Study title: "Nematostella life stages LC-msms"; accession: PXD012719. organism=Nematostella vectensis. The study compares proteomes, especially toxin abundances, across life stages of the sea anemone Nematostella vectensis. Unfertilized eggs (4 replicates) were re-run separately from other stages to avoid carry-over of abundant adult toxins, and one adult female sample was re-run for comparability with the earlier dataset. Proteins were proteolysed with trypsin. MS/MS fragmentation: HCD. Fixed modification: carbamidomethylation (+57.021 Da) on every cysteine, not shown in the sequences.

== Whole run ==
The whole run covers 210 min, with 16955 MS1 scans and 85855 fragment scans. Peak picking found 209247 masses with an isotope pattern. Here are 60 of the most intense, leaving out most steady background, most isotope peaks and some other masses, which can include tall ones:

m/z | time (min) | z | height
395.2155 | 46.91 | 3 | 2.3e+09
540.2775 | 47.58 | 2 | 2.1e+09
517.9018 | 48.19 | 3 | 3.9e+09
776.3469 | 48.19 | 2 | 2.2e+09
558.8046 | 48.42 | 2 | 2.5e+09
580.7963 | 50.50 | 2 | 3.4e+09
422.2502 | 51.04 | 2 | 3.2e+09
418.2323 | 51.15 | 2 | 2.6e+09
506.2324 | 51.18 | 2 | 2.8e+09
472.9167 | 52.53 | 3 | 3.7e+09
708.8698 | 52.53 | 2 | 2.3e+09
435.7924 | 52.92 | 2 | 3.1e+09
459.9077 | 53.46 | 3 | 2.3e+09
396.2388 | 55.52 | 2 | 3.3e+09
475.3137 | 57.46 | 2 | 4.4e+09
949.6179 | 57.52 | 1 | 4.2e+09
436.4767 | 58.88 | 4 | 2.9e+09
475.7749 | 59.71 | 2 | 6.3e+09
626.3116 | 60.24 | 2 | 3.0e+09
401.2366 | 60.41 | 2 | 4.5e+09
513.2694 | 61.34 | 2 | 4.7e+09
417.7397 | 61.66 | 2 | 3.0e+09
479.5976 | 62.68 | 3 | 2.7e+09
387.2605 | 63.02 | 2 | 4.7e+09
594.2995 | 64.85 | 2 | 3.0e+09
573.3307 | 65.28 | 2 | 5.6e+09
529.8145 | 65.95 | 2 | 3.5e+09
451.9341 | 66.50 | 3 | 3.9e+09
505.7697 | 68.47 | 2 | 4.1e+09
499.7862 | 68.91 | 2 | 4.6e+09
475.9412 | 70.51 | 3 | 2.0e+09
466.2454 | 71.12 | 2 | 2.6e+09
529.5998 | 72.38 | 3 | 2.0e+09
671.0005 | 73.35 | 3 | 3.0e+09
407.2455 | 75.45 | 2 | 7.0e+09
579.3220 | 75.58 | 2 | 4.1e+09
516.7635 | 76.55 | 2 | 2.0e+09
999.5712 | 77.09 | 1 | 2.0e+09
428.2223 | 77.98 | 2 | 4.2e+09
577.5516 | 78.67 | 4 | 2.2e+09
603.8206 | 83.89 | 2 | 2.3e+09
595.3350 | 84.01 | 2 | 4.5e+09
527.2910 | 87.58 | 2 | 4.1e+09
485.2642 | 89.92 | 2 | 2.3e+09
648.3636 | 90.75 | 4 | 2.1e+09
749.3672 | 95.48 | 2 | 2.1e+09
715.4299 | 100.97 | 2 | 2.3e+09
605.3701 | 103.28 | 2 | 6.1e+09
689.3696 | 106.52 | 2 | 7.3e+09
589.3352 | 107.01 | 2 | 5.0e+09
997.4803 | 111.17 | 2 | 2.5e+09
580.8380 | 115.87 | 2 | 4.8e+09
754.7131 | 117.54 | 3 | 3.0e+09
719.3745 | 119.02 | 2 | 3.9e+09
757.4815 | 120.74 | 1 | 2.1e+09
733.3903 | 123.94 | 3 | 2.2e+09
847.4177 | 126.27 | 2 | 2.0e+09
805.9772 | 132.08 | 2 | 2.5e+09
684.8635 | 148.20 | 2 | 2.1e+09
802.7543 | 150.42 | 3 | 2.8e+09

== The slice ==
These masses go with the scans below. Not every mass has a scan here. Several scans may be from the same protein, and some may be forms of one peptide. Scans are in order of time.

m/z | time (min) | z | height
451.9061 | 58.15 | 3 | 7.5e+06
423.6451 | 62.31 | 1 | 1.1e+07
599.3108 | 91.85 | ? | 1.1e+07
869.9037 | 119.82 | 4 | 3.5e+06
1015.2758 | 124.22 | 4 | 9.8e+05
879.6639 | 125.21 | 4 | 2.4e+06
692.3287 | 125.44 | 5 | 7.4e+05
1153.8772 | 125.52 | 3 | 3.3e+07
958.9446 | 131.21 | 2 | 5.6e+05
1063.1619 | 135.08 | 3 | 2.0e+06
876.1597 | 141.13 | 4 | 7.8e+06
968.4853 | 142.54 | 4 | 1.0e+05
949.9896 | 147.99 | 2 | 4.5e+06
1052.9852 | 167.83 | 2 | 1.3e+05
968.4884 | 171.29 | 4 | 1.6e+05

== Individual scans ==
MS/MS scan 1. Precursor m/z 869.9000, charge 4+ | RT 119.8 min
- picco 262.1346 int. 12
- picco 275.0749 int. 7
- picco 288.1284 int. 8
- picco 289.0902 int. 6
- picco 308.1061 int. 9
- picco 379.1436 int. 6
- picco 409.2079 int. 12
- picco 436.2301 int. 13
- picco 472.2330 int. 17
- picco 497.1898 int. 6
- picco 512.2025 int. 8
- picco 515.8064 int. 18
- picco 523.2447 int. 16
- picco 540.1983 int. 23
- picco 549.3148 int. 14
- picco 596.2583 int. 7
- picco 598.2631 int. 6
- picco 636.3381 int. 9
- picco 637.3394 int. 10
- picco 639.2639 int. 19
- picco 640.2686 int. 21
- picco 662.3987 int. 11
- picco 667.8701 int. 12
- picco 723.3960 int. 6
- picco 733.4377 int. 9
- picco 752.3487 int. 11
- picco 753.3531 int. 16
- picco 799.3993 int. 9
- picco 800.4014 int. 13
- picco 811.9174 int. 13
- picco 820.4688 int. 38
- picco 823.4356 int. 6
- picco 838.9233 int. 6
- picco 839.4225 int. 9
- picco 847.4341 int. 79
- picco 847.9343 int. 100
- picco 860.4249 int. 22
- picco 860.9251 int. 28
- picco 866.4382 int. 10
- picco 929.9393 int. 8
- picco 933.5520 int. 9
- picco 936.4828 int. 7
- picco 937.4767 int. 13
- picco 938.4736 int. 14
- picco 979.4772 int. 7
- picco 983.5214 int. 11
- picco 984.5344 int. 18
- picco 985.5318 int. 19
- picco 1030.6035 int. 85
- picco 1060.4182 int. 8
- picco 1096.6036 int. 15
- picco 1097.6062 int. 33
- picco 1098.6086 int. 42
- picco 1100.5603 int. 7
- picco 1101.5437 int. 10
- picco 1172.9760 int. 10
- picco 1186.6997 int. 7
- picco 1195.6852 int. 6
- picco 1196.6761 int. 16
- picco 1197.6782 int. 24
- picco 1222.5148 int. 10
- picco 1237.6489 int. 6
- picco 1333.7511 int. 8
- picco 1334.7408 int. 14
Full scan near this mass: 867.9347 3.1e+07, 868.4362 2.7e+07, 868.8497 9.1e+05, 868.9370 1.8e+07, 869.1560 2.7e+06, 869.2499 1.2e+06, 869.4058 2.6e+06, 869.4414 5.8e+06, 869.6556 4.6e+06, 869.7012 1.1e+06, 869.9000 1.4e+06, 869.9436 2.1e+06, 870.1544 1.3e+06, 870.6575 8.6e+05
Proposed peptide: FCAPSDHCPIM[+15.9949]DKDWENPAGVPISAILFGGR selected as M+3 (0.85)
From: phosphoenolpyruvate carboxykinase (GTP) (NEMVEDRAFT_v1g166171, A7S417)
Peak assignments: b2 = 308.1061, b3 = 379.1436, y4 = 436.2301, y10^2 = 515.8064, y5 = 549.3148, y6 = 662.3987, y7 = 733.4377, y8 = 820.4688, y9 = 933.5520, y10 = 1030.6035, b17^2 = 1060.4182, b20^2 = 1172.9760, y12 = 1186.6997, b21^2 = 1222.5148

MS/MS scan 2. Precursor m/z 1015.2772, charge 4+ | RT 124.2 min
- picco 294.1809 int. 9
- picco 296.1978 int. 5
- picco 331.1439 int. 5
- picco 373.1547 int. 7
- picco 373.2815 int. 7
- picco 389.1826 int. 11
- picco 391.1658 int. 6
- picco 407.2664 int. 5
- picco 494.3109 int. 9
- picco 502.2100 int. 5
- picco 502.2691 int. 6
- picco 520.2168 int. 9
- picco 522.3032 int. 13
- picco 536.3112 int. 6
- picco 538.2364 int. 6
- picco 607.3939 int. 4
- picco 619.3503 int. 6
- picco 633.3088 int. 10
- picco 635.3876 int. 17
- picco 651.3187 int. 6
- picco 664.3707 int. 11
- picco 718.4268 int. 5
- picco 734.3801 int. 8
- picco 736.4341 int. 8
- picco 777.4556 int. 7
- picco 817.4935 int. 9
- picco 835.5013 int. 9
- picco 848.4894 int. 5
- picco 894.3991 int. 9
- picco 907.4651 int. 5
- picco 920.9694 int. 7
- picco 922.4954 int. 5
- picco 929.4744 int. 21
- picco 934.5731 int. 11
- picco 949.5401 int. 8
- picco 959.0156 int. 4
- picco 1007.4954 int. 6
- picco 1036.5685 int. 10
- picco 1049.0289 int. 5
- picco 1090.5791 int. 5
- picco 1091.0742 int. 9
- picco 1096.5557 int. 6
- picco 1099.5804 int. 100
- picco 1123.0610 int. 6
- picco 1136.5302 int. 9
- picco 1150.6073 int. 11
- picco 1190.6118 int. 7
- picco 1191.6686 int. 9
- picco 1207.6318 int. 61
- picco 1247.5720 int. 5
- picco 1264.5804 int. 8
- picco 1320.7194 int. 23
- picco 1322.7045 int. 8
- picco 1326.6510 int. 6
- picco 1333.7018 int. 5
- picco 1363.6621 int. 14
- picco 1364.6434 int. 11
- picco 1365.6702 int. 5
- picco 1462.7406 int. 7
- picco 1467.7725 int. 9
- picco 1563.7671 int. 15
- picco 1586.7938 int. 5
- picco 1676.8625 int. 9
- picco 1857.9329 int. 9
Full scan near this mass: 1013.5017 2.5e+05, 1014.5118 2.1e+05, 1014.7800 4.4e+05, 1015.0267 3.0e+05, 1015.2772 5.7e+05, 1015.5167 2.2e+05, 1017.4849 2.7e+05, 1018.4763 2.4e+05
Proposed peptide: RPYGVPLVMQSFNWQHGVFLATSLSSETTAAAEFKGK selected as M+3 (0.55)
From: phosphoenolpyruvate carboxykinase (GTP) (NEMVEDRAFT_v1g166171, A7S417), if the peptide is right
Peak assignments: y9 = 922.4954, b18^2 = 1049.0289, y23^2 = 1190.6118, y13 = 1326.6510

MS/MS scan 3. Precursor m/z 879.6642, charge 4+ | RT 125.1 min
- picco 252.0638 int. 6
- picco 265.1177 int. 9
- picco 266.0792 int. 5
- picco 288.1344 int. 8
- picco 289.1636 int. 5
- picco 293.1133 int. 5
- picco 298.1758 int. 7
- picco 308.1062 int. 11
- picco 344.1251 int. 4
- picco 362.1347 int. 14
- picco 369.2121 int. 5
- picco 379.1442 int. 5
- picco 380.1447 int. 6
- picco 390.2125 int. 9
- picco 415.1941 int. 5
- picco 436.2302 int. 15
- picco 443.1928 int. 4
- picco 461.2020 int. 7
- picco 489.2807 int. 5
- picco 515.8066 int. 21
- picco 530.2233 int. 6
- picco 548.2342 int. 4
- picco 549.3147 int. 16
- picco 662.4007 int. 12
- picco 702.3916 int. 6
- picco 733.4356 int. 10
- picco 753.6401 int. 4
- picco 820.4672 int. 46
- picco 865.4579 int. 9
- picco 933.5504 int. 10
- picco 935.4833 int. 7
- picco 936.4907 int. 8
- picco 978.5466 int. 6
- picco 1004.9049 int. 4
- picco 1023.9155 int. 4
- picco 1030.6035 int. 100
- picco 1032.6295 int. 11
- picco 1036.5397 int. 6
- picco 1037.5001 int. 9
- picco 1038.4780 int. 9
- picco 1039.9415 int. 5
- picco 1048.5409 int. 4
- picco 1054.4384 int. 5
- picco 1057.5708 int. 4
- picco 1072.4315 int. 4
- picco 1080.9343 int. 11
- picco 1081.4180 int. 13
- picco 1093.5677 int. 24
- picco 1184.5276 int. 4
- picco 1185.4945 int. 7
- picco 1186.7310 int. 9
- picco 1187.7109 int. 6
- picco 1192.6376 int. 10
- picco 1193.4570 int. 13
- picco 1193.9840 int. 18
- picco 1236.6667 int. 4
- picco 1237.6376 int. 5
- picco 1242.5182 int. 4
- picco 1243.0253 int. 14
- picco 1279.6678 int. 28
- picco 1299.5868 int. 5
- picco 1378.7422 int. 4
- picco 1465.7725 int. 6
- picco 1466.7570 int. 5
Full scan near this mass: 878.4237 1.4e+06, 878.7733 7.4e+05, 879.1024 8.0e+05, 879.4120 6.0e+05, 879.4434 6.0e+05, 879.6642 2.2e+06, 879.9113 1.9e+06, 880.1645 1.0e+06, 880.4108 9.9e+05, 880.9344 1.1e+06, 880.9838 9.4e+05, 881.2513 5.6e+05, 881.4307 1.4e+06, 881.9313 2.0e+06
Proposed peptide: FCAPSDHCPIM[+15.9949]DK[+42.0106]DWENPAGVPISAILFGGR (0.30)
From: phosphoenolpyruvate carboxykinase (GTP) (NEMVEDRAFT_v1g166171, A7S417), if the peptide is right
Peak assignments: y3 = 289.1636, internal-PIS = 298.1758, b2 = 308.1062, internal-PISA = 369.2121, b3 = 379.1442, y4 = 436.2302, y10^2 = 515.8066, y5 = 549.3147, y6 = 662.4007, y7 = 733.4356, b18^3 = 753.6401, y8 = 820.4672, y9 = 933.5504, y10 = 1030.6035, b17^2 = 1081.4180, b20^2 = 1193.9840

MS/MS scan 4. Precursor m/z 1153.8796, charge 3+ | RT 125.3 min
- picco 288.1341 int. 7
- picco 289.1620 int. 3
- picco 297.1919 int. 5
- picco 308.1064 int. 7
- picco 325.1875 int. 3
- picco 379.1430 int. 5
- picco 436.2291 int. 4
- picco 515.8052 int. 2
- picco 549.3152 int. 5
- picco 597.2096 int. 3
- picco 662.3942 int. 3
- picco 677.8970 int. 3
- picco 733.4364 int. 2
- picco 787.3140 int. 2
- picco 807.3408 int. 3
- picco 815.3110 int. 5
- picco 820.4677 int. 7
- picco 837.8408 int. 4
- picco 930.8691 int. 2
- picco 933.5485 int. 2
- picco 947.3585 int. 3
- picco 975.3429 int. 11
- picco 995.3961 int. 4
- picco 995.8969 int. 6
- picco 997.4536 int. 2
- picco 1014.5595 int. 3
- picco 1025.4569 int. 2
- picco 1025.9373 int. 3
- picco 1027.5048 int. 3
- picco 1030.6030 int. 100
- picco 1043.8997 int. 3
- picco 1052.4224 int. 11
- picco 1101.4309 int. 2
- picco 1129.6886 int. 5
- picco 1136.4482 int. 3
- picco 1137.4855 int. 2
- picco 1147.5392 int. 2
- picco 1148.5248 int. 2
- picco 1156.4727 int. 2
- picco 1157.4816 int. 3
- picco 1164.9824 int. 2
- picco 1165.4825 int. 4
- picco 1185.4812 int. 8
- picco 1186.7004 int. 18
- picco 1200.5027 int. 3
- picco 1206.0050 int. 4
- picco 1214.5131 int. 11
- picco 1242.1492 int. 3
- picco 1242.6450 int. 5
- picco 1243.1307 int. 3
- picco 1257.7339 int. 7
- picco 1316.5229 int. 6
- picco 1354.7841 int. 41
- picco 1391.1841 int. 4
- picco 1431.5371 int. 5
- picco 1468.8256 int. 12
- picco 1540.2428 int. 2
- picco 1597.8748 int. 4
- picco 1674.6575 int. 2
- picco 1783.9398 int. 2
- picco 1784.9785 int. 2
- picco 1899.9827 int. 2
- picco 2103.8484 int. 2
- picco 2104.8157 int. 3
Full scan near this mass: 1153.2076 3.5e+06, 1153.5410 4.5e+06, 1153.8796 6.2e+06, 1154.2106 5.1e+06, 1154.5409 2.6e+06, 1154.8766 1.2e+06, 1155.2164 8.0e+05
Proposed peptide: FCAPSDHCPIMDKDWENPAGVPISAILFGGR selected as M+2 (0.99)
From: phosphoenolpyruvate carboxykinase (GTP) (NEMVEDRAFT_v1g166171, A7S417)
Peak assignments: y3 = 289.1620, b2 = 308.1064, internal-PAGV = 325.1875, b3 = 379.1430, y4 = 436.2291, y10^2 = 515.8052, y5 = 549.3152, internal-PSDHC = 597.2096, y6 = 662.3942, y14^2 = 677.8970, y7 = 733.4364, a7 = 787.3140, b7 = 815.3110, y8 = 820.4677, b14^2 = 837.8408, b15^2 = 930.8691, y9 = 933.5485, b8 = 975.3429, b16^2 = 995.3961, b16^2+i = 995.8969, y10 = 1030.6030, b17-NH3^2 = 1043.8997, b17^2 = 1052.4224, parent-NH3^3 = 1147.5392, b20-NH3^2 = 1156.4727, a10 = 1157.4816, b20^2 = 1164.9824, b20^2+i = 1165.4825, b10 = 1185.4812, y12 = 1186.7004, b21-NH3^2 = 1206.0050, b21^2 = 1214.5131, y23^2 = 1242.1492, y23^2+i = 1242.6450, y13 = 1257.7339, b11 = 1316.5229, y14 = 1354.7841, b12 = 1431.5371, y15 = 1468.8256, y28^2 = 1540.2428, y16 = 1597.8748, b14 = 1674.6575, y17 = 1783.9398, b17 = 2103.8484

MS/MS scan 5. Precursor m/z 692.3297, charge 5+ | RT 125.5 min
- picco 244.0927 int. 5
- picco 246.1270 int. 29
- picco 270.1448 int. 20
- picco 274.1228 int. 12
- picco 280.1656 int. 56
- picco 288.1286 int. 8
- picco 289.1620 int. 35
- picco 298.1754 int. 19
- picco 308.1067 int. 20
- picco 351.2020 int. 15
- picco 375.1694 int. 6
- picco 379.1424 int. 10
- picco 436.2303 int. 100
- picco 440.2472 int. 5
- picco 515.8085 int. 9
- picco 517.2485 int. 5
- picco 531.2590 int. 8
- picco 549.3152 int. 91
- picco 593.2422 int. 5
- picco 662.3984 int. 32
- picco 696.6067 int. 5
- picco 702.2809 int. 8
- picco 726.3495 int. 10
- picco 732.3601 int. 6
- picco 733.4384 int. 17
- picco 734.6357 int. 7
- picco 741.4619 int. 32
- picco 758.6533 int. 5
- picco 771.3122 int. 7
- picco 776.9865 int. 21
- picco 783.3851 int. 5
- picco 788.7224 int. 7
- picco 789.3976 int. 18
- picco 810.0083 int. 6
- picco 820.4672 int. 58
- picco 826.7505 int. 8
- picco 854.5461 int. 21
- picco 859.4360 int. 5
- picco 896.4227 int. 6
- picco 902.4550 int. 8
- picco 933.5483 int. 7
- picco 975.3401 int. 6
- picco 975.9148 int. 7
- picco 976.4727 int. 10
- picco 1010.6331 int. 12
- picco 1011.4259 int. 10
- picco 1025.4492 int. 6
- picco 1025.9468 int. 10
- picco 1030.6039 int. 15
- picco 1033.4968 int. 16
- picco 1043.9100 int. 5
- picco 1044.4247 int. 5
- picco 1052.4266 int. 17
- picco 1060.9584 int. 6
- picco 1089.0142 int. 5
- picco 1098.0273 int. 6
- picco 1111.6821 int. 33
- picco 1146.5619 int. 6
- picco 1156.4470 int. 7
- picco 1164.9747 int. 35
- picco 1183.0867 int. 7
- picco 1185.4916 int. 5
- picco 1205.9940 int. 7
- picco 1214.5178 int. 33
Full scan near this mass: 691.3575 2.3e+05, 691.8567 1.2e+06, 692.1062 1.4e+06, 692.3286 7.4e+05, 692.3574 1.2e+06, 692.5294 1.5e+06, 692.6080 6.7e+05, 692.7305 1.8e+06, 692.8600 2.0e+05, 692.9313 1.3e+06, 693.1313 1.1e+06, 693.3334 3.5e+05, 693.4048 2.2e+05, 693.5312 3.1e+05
Proposed peptide: FCAPSDHCPIMDKDWENPAGVPISAILFGGR (0.90)
From: phosphoenolpyruvate carboxykinase (GTP) (NEMVEDRAFT_v1g166171, A7S417)
Peak assignments: internal-EN = 244.0927, internal-PIS-H2O = 280.1656, y3 = 289.1620, internal-PIS = 298.1754, b2 = 308.1067, b3 = 379.1424, y4 = 436.2303, y10^2 = 515.8085, y5 = 549.3152, b10^2 = 593.2422, y6 = 662.3984, y7 = 733.4384, b13-H2O^2 = 771.3122, b20^3 = 776.9865, b21^3 = 810.0083, y8 = 820.4672, y9 = 933.5483, b8 = 975.3401, y10 = 1030.6039, b17-NH3^2 = 1043.9100, b17^2 = 1052.4266, b20^2 = 1164.9747, b10 = 1185.4916, b21-NH3^2 = 1205.9940, b21^2 = 1214.5178
Looks chimeric with: CITGVLPTLAALR (2+, m/z 692.90): b2 = 274.1228, b3 = 375.1694, b5 = 531.2590, y7 = 741.4619, y8 = 854.5461, y10 = 1010.6331, y11 = 1111.6821

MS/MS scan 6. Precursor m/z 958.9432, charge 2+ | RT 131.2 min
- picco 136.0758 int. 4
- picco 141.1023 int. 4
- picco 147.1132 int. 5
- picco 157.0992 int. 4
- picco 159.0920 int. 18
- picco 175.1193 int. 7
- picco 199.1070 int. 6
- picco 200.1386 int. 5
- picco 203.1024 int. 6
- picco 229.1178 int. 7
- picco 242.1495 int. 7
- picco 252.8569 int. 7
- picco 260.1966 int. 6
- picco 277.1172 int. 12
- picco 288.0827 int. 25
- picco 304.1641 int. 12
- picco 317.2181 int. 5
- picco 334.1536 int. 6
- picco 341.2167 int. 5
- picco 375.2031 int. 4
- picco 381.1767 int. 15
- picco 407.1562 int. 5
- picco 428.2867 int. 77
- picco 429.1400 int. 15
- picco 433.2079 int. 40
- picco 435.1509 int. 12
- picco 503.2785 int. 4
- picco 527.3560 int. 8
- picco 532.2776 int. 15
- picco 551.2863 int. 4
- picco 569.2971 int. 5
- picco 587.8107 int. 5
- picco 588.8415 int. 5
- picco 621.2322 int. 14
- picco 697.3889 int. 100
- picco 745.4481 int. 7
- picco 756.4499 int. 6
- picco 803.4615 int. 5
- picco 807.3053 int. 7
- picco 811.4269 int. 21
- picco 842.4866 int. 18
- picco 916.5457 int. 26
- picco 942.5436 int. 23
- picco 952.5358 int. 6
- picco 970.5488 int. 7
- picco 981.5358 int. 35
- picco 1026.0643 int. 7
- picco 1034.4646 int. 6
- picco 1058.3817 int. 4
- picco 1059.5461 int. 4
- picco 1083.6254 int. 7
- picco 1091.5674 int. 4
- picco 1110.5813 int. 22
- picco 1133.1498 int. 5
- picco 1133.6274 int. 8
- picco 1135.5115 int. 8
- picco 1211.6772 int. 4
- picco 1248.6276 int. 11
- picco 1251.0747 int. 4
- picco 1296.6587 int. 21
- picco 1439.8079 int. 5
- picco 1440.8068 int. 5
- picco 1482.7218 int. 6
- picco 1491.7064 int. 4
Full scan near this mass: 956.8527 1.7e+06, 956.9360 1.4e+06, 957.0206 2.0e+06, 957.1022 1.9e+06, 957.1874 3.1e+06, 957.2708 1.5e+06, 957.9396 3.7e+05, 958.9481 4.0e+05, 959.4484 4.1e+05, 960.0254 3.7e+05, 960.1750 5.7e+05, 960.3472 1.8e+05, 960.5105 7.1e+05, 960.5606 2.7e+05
Proposed peptide: DGDFWWEGLNPPADGIK (0.99)
From: phosphoenolpyruvate carboxykinase (GTP) (NEMVEDRAFT_v1g166171, A7S417)
Peak assignments: y1 = 147.1132, immonium W = 159.0920, y2 = 260.1966, b3 = 288.0827, y3 = 317.2181, internal-PPAD = 381.1767, a4 = 407.1562, b4 = 435.1509, y5 = 503.2785, internal-PPADGI = 551.2863, b5 = 621.2322, y7 = 697.3889, b6 = 807.3053, y8 = 811.4269, y10 = 981.5358, y11 = 1110.5813, y12 = 1296.6587, y13 = 1482.7218

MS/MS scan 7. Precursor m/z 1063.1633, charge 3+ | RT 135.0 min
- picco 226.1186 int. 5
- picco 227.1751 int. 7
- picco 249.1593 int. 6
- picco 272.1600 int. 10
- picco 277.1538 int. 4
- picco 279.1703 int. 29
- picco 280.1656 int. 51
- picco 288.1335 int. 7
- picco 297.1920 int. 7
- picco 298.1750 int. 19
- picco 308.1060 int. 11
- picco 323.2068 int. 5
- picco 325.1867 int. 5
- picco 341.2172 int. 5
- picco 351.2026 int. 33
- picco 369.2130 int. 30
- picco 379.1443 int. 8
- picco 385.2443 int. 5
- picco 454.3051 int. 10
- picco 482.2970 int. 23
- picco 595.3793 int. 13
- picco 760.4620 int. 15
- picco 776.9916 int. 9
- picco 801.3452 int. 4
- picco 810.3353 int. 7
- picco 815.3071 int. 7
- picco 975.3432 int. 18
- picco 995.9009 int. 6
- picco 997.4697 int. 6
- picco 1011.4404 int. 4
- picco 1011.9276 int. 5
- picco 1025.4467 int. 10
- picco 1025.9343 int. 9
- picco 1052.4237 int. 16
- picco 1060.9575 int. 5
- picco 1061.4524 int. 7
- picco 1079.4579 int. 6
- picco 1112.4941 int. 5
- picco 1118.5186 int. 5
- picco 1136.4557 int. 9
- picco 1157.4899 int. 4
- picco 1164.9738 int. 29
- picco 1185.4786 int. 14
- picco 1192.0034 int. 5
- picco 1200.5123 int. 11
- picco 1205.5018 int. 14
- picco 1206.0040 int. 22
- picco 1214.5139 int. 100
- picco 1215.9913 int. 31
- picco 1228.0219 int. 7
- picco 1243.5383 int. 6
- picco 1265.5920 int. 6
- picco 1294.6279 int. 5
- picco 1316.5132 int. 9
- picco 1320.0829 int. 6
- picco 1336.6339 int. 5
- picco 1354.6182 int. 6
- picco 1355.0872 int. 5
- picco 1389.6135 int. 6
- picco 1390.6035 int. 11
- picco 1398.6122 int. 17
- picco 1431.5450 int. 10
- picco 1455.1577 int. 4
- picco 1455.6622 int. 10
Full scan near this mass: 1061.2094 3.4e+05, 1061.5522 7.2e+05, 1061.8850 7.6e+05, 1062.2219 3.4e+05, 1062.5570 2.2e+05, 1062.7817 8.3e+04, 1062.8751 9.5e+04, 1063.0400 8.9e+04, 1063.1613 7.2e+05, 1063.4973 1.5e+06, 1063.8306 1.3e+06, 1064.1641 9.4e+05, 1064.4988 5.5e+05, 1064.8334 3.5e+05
Relative to scan 5, the neutral mass is about 270.14 Da lighter. Shared peaks include scan 5's b2, b3, b8, b10, b17^2, b20^2 and b21^2. Shifted by that mass: scan 5's y5 to 279.1703 (y2 here), y10 to 760.4620 (y7 here).
Proposed peptide: FCAPSDHCPIMDKDWENPAGVPISAILF (0.90)
From: phosphoenolpyruvate carboxykinase (GTP) (NEMVEDRAFT_v1g166171, A7S417)
Peak assignments: internal-PAG = 226.1186, internal-IL = 227.1751, internal-ISA = 272.1600, y2 = 279.1703, internal-PIS-H2O = 280.1656, internal-PIS = 298.1750, b2 = 308.1060, internal-PAGV = 325.1867, internal-PISA = 369.2130, b3 = 379.1443, internal-ISAI = 385.2443, internal-PISAI = 482.2970, internal-PISAIL = 595.3793, y7 = 760.4620, b7 = 815.3071, b8 = 975.3432, b17^2 = 1052.4237, b19^2 = 1136.4557, a10 = 1157.4899, b20^2 = 1164.9738, b10 = 1185.4786, b21-H2O^2 = 1205.5018, b21-NH3^2 = 1206.0040, b21^2 = 1214.5139, b11 = 1316.5132, b25-H2O^2 = 1389.6135, b25^2 = 1398.6122, b12 = 1431.5450, b26^2 = 1455.1577, b26^2+i = 1455.6622

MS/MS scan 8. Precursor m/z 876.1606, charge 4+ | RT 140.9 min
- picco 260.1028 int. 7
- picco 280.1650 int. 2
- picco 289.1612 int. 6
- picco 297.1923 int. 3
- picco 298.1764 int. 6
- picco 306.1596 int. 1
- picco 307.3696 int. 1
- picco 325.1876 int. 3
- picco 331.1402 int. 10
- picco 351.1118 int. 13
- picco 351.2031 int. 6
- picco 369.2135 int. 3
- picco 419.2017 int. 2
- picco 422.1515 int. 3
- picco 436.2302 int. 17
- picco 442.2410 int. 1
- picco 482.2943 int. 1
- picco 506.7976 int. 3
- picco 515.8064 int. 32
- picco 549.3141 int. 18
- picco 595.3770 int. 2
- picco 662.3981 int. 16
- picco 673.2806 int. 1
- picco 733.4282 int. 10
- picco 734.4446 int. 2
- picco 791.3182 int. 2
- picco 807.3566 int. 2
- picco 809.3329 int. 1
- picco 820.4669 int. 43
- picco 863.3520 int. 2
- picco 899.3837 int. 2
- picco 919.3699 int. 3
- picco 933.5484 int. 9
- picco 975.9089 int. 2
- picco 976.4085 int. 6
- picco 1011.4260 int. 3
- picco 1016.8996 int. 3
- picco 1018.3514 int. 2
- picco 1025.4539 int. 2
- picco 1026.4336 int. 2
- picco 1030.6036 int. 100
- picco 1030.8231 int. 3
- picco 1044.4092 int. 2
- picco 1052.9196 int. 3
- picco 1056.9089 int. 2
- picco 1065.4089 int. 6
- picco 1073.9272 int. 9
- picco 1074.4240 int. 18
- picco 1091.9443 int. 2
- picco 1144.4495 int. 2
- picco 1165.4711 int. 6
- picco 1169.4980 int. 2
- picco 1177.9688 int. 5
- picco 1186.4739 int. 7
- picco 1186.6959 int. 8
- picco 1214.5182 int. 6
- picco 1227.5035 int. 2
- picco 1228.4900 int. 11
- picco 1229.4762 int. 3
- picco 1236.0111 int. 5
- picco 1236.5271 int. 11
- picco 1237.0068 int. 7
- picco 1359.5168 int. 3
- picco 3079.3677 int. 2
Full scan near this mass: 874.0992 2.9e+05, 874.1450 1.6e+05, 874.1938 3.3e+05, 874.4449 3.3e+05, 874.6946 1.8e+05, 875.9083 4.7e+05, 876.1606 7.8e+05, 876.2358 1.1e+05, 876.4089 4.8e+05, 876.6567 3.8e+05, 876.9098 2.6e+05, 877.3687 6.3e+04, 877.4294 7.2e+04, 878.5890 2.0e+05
Proposed peptide: none found

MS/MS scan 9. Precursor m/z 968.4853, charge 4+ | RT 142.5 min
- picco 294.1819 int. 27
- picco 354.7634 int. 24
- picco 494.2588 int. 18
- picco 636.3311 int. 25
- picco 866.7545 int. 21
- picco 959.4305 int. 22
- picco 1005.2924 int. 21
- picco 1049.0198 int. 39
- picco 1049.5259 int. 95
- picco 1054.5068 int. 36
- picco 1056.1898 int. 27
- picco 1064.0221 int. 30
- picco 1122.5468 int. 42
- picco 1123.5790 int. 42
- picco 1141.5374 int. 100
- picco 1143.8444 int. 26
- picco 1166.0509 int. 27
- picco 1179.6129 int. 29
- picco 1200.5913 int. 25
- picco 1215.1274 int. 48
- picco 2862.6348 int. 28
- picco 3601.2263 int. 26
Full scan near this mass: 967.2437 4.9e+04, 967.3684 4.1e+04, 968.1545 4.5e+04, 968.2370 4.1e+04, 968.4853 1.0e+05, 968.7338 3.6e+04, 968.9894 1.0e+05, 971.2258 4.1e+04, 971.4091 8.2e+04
Proposed peptide: RPYGVPLVMQSFN[+0.9840]WQHGVFLATSLSSETTAAAEFK (0.20) or RPYGVPLVMQSFNWQ[+0.9840]HGVFLATSLSSETTAAAEFK (0.15) or RPYGVPLVMQ[+0.9840]SFNWQHGVFLATSLSSETTAAAEFK (0.10)
The doubt is over which residue is modified.
From: phosphoenolpyruvate carboxykinase (GTP) (NEMVEDRAFT_v1g166171, A7S417), if the peptide is right
Peak assignments for the first candidate: y2 = 294.1819, y4 = 494.2588, y6 = 636.3311, b18^2 = 1049.5259, y10 = 1054.5068, y11 = 1141.5374, b20^2 = 1179.6129, b21^2 = 1215.1274

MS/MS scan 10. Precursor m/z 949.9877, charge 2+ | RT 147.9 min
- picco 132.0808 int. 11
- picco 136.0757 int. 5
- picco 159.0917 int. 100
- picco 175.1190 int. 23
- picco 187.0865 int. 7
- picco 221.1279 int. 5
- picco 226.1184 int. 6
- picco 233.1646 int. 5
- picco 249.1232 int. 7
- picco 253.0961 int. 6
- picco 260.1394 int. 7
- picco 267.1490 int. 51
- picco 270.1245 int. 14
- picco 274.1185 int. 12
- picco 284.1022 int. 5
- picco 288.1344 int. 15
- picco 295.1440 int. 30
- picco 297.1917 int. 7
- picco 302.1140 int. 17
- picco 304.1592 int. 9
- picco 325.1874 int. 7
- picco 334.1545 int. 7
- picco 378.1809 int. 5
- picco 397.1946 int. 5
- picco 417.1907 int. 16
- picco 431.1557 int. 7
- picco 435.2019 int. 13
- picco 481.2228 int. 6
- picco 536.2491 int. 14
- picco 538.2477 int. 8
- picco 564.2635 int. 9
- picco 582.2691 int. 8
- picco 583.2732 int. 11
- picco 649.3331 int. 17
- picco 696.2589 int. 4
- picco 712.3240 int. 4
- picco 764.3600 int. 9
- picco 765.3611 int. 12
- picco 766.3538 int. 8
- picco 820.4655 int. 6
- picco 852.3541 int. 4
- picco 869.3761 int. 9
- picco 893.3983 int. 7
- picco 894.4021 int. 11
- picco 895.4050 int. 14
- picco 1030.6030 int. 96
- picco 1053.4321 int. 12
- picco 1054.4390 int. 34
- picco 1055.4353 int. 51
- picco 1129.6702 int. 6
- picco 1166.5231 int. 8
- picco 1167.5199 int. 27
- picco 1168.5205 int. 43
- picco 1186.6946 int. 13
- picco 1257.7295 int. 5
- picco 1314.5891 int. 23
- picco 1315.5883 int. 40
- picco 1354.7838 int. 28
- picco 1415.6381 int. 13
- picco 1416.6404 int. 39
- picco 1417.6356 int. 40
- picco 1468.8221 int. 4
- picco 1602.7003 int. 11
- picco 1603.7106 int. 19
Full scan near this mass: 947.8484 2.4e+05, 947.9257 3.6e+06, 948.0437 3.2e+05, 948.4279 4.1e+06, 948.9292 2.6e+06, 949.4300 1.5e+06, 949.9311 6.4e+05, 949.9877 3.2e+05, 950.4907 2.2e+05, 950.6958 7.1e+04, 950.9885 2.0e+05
Proposed peptide: DWENPAGVPISAILFGGR (0.98)
From: phosphoenolpyruvate carboxykinase (GTP) (NEMVEDRAFT_v1g166171, A7S417)
Peak assignments: immonium W = 159.0917, y1 = 175.1190, internal-PAG = 226.1184, a2 = 274.1185, b2-H2O = 284.1022, b2 = 302.1140, internal-PAGV = 325.1874, b3 = 431.1557, b6-NH3 = 696.2589, y8 = 820.4655, b8-NH3 = 852.3541, b8 = 869.3761, y10 = 1030.6030, y11 = 1129.6702, y12 = 1186.6946, y13 = 1257.7295, y14 = 1354.7838, y15 = 1468.8221

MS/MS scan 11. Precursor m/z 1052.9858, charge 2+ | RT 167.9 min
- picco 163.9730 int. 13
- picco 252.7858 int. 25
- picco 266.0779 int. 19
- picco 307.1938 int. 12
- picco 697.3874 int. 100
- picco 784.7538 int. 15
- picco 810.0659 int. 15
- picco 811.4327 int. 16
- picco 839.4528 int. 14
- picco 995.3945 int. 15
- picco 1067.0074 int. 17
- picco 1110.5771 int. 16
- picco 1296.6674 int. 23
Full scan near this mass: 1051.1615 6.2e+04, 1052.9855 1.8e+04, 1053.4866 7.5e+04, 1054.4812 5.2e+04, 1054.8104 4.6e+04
Against scan 6, the neutral mass is about 188.09 Da heavier. The peaks in common include that scan's y7, y8, y11 and y12. Shifted by that mass: that scan's b6 to 995.3945 (b8 here).
Proposed peptide: TSDGDFWWEGLNPPADGIK (0.60)
From: phosphoenolpyruvate carboxykinase (GTP) (NEMVEDRAFT_v1g166171, A7S417), if the peptide is right
Peak assignments: y7 = 697.3874, y8 = 811.4327, b8 = 995.3945, y11 = 1110.5771, y12 = 1296.6674

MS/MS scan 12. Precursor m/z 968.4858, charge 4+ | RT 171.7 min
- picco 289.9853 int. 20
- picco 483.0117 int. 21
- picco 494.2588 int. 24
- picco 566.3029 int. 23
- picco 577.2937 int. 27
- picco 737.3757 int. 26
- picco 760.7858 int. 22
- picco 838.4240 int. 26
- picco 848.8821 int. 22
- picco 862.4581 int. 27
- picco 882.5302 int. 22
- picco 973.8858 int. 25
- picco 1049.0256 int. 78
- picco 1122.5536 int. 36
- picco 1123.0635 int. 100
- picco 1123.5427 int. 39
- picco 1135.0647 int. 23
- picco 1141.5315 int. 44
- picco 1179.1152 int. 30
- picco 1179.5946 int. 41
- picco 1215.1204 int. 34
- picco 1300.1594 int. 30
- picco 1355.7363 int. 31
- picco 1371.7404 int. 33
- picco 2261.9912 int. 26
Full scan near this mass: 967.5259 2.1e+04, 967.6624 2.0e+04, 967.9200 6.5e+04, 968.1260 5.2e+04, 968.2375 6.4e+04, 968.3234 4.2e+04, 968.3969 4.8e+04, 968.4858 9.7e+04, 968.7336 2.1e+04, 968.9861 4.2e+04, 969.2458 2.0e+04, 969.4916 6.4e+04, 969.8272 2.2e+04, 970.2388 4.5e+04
Proposed peptide: RPYGVPLVMQSFNWQHGVFLATSLSSETTAAAEFK selected as M+1 (0.40) or RPYGVPLVMQSFN[+0.9840]WQHGVFLATSLSSETTAAAEFK (0.05)
From: phosphoenolpyruvate carboxykinase (GTP) (NEMVEDRAFT_v1g166171, A7S417), if the peptide is right
Peak assignments for the first candidate: y4 = 494.2588, y7 = 737.3757, y8 = 838.4240, b8 = 882.5302, b18^2 = 1049.0256, b19^2 = 1122.5536, b19^2+i = 1123.0635, y11-H2O = 1123.5427, y11 = 1141.5315, b20^2 = 1179.1152, b23-NH3^2 = 1300.1594

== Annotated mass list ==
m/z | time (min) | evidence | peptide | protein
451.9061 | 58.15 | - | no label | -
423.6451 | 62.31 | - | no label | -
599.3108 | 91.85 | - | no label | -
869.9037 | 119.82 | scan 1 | FCAPSDHCPIM[+15.9949]DKDWENPAGVPISAILFGGR selected as M+3 | phosphoenolpyruvate carboxykinase (GTP) (A7S417)
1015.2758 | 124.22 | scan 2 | RPYGVPLVMQSFNWQHGVFLATSLSSETTAAAEFKGK selected as M+3 (uncertain) | phosphoenolpyruvate carboxykinase (GTP) (A7S417), if the peptide is right
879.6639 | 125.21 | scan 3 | FCAPSDHCPIM[+15.9949]DK[+42.0106]DWENPAGVPISAILFGGR (only a guess) | phosphoenolpyruvate carboxykinase (GTP) (A7S417), if the peptide is right
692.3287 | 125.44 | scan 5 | FCAPSDHCPIMDKDWENPAGVPISAILFGGR | phosphoenolpyruvate carboxykinase (GTP) (A7S417)
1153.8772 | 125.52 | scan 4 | FCAPSDHCPIMDKDWENPAGVPISAILFGGR selected as M+2 | phosphoenolpyruvate carboxykinase (GTP) (A7S417)
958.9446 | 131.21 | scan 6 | DGDFWWEGLNPPADGIK | phosphoenolpyruvate carboxykinase (GTP) (A7S417)
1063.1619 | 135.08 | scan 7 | FCAPSDHCPIMDKDWENPAGVPISAILF | phosphoenolpyruvate carboxykinase (GTP) (A7S417)
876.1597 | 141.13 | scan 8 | no label | -
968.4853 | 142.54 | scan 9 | RPYGVPLVMQSFN[+0.9840]WQHGVFLATSLSSETTAAAEFK (only a guess) | phosphoenolpyruvate carboxykinase (GTP) (A7S417), if the peptide is right
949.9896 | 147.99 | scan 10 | DWENPAGVPISAILFGGR | phosphoenolpyruvate carboxykinase (GTP) (A7S417)
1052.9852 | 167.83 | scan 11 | TSDGDFWWEGLNPPADGIK (uncertain) | phosphoenolpyruvate carboxykinase (GTP) (A7S417), if the peptide is right
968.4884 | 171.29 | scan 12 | RPYGVPLVMQSFNWQHGVFLATSLSSETTAAAEFK selected as M+1 (only a guess) | phosphoenolpyruvate carboxykinase (GTP) (A7S417), if the peptide is right

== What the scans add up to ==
- Scans 1, 4, 5, 6, 7 and 10: 4 peptides of phosphoenolpyruvate carboxykinase (GTP) (NEMVEDRAFT_v1g166171, A7S417). These scans cover residues 361-377 and 406-436 of its 627 residues. Scans 2, 3, 9, 11 and 12 may belong here too.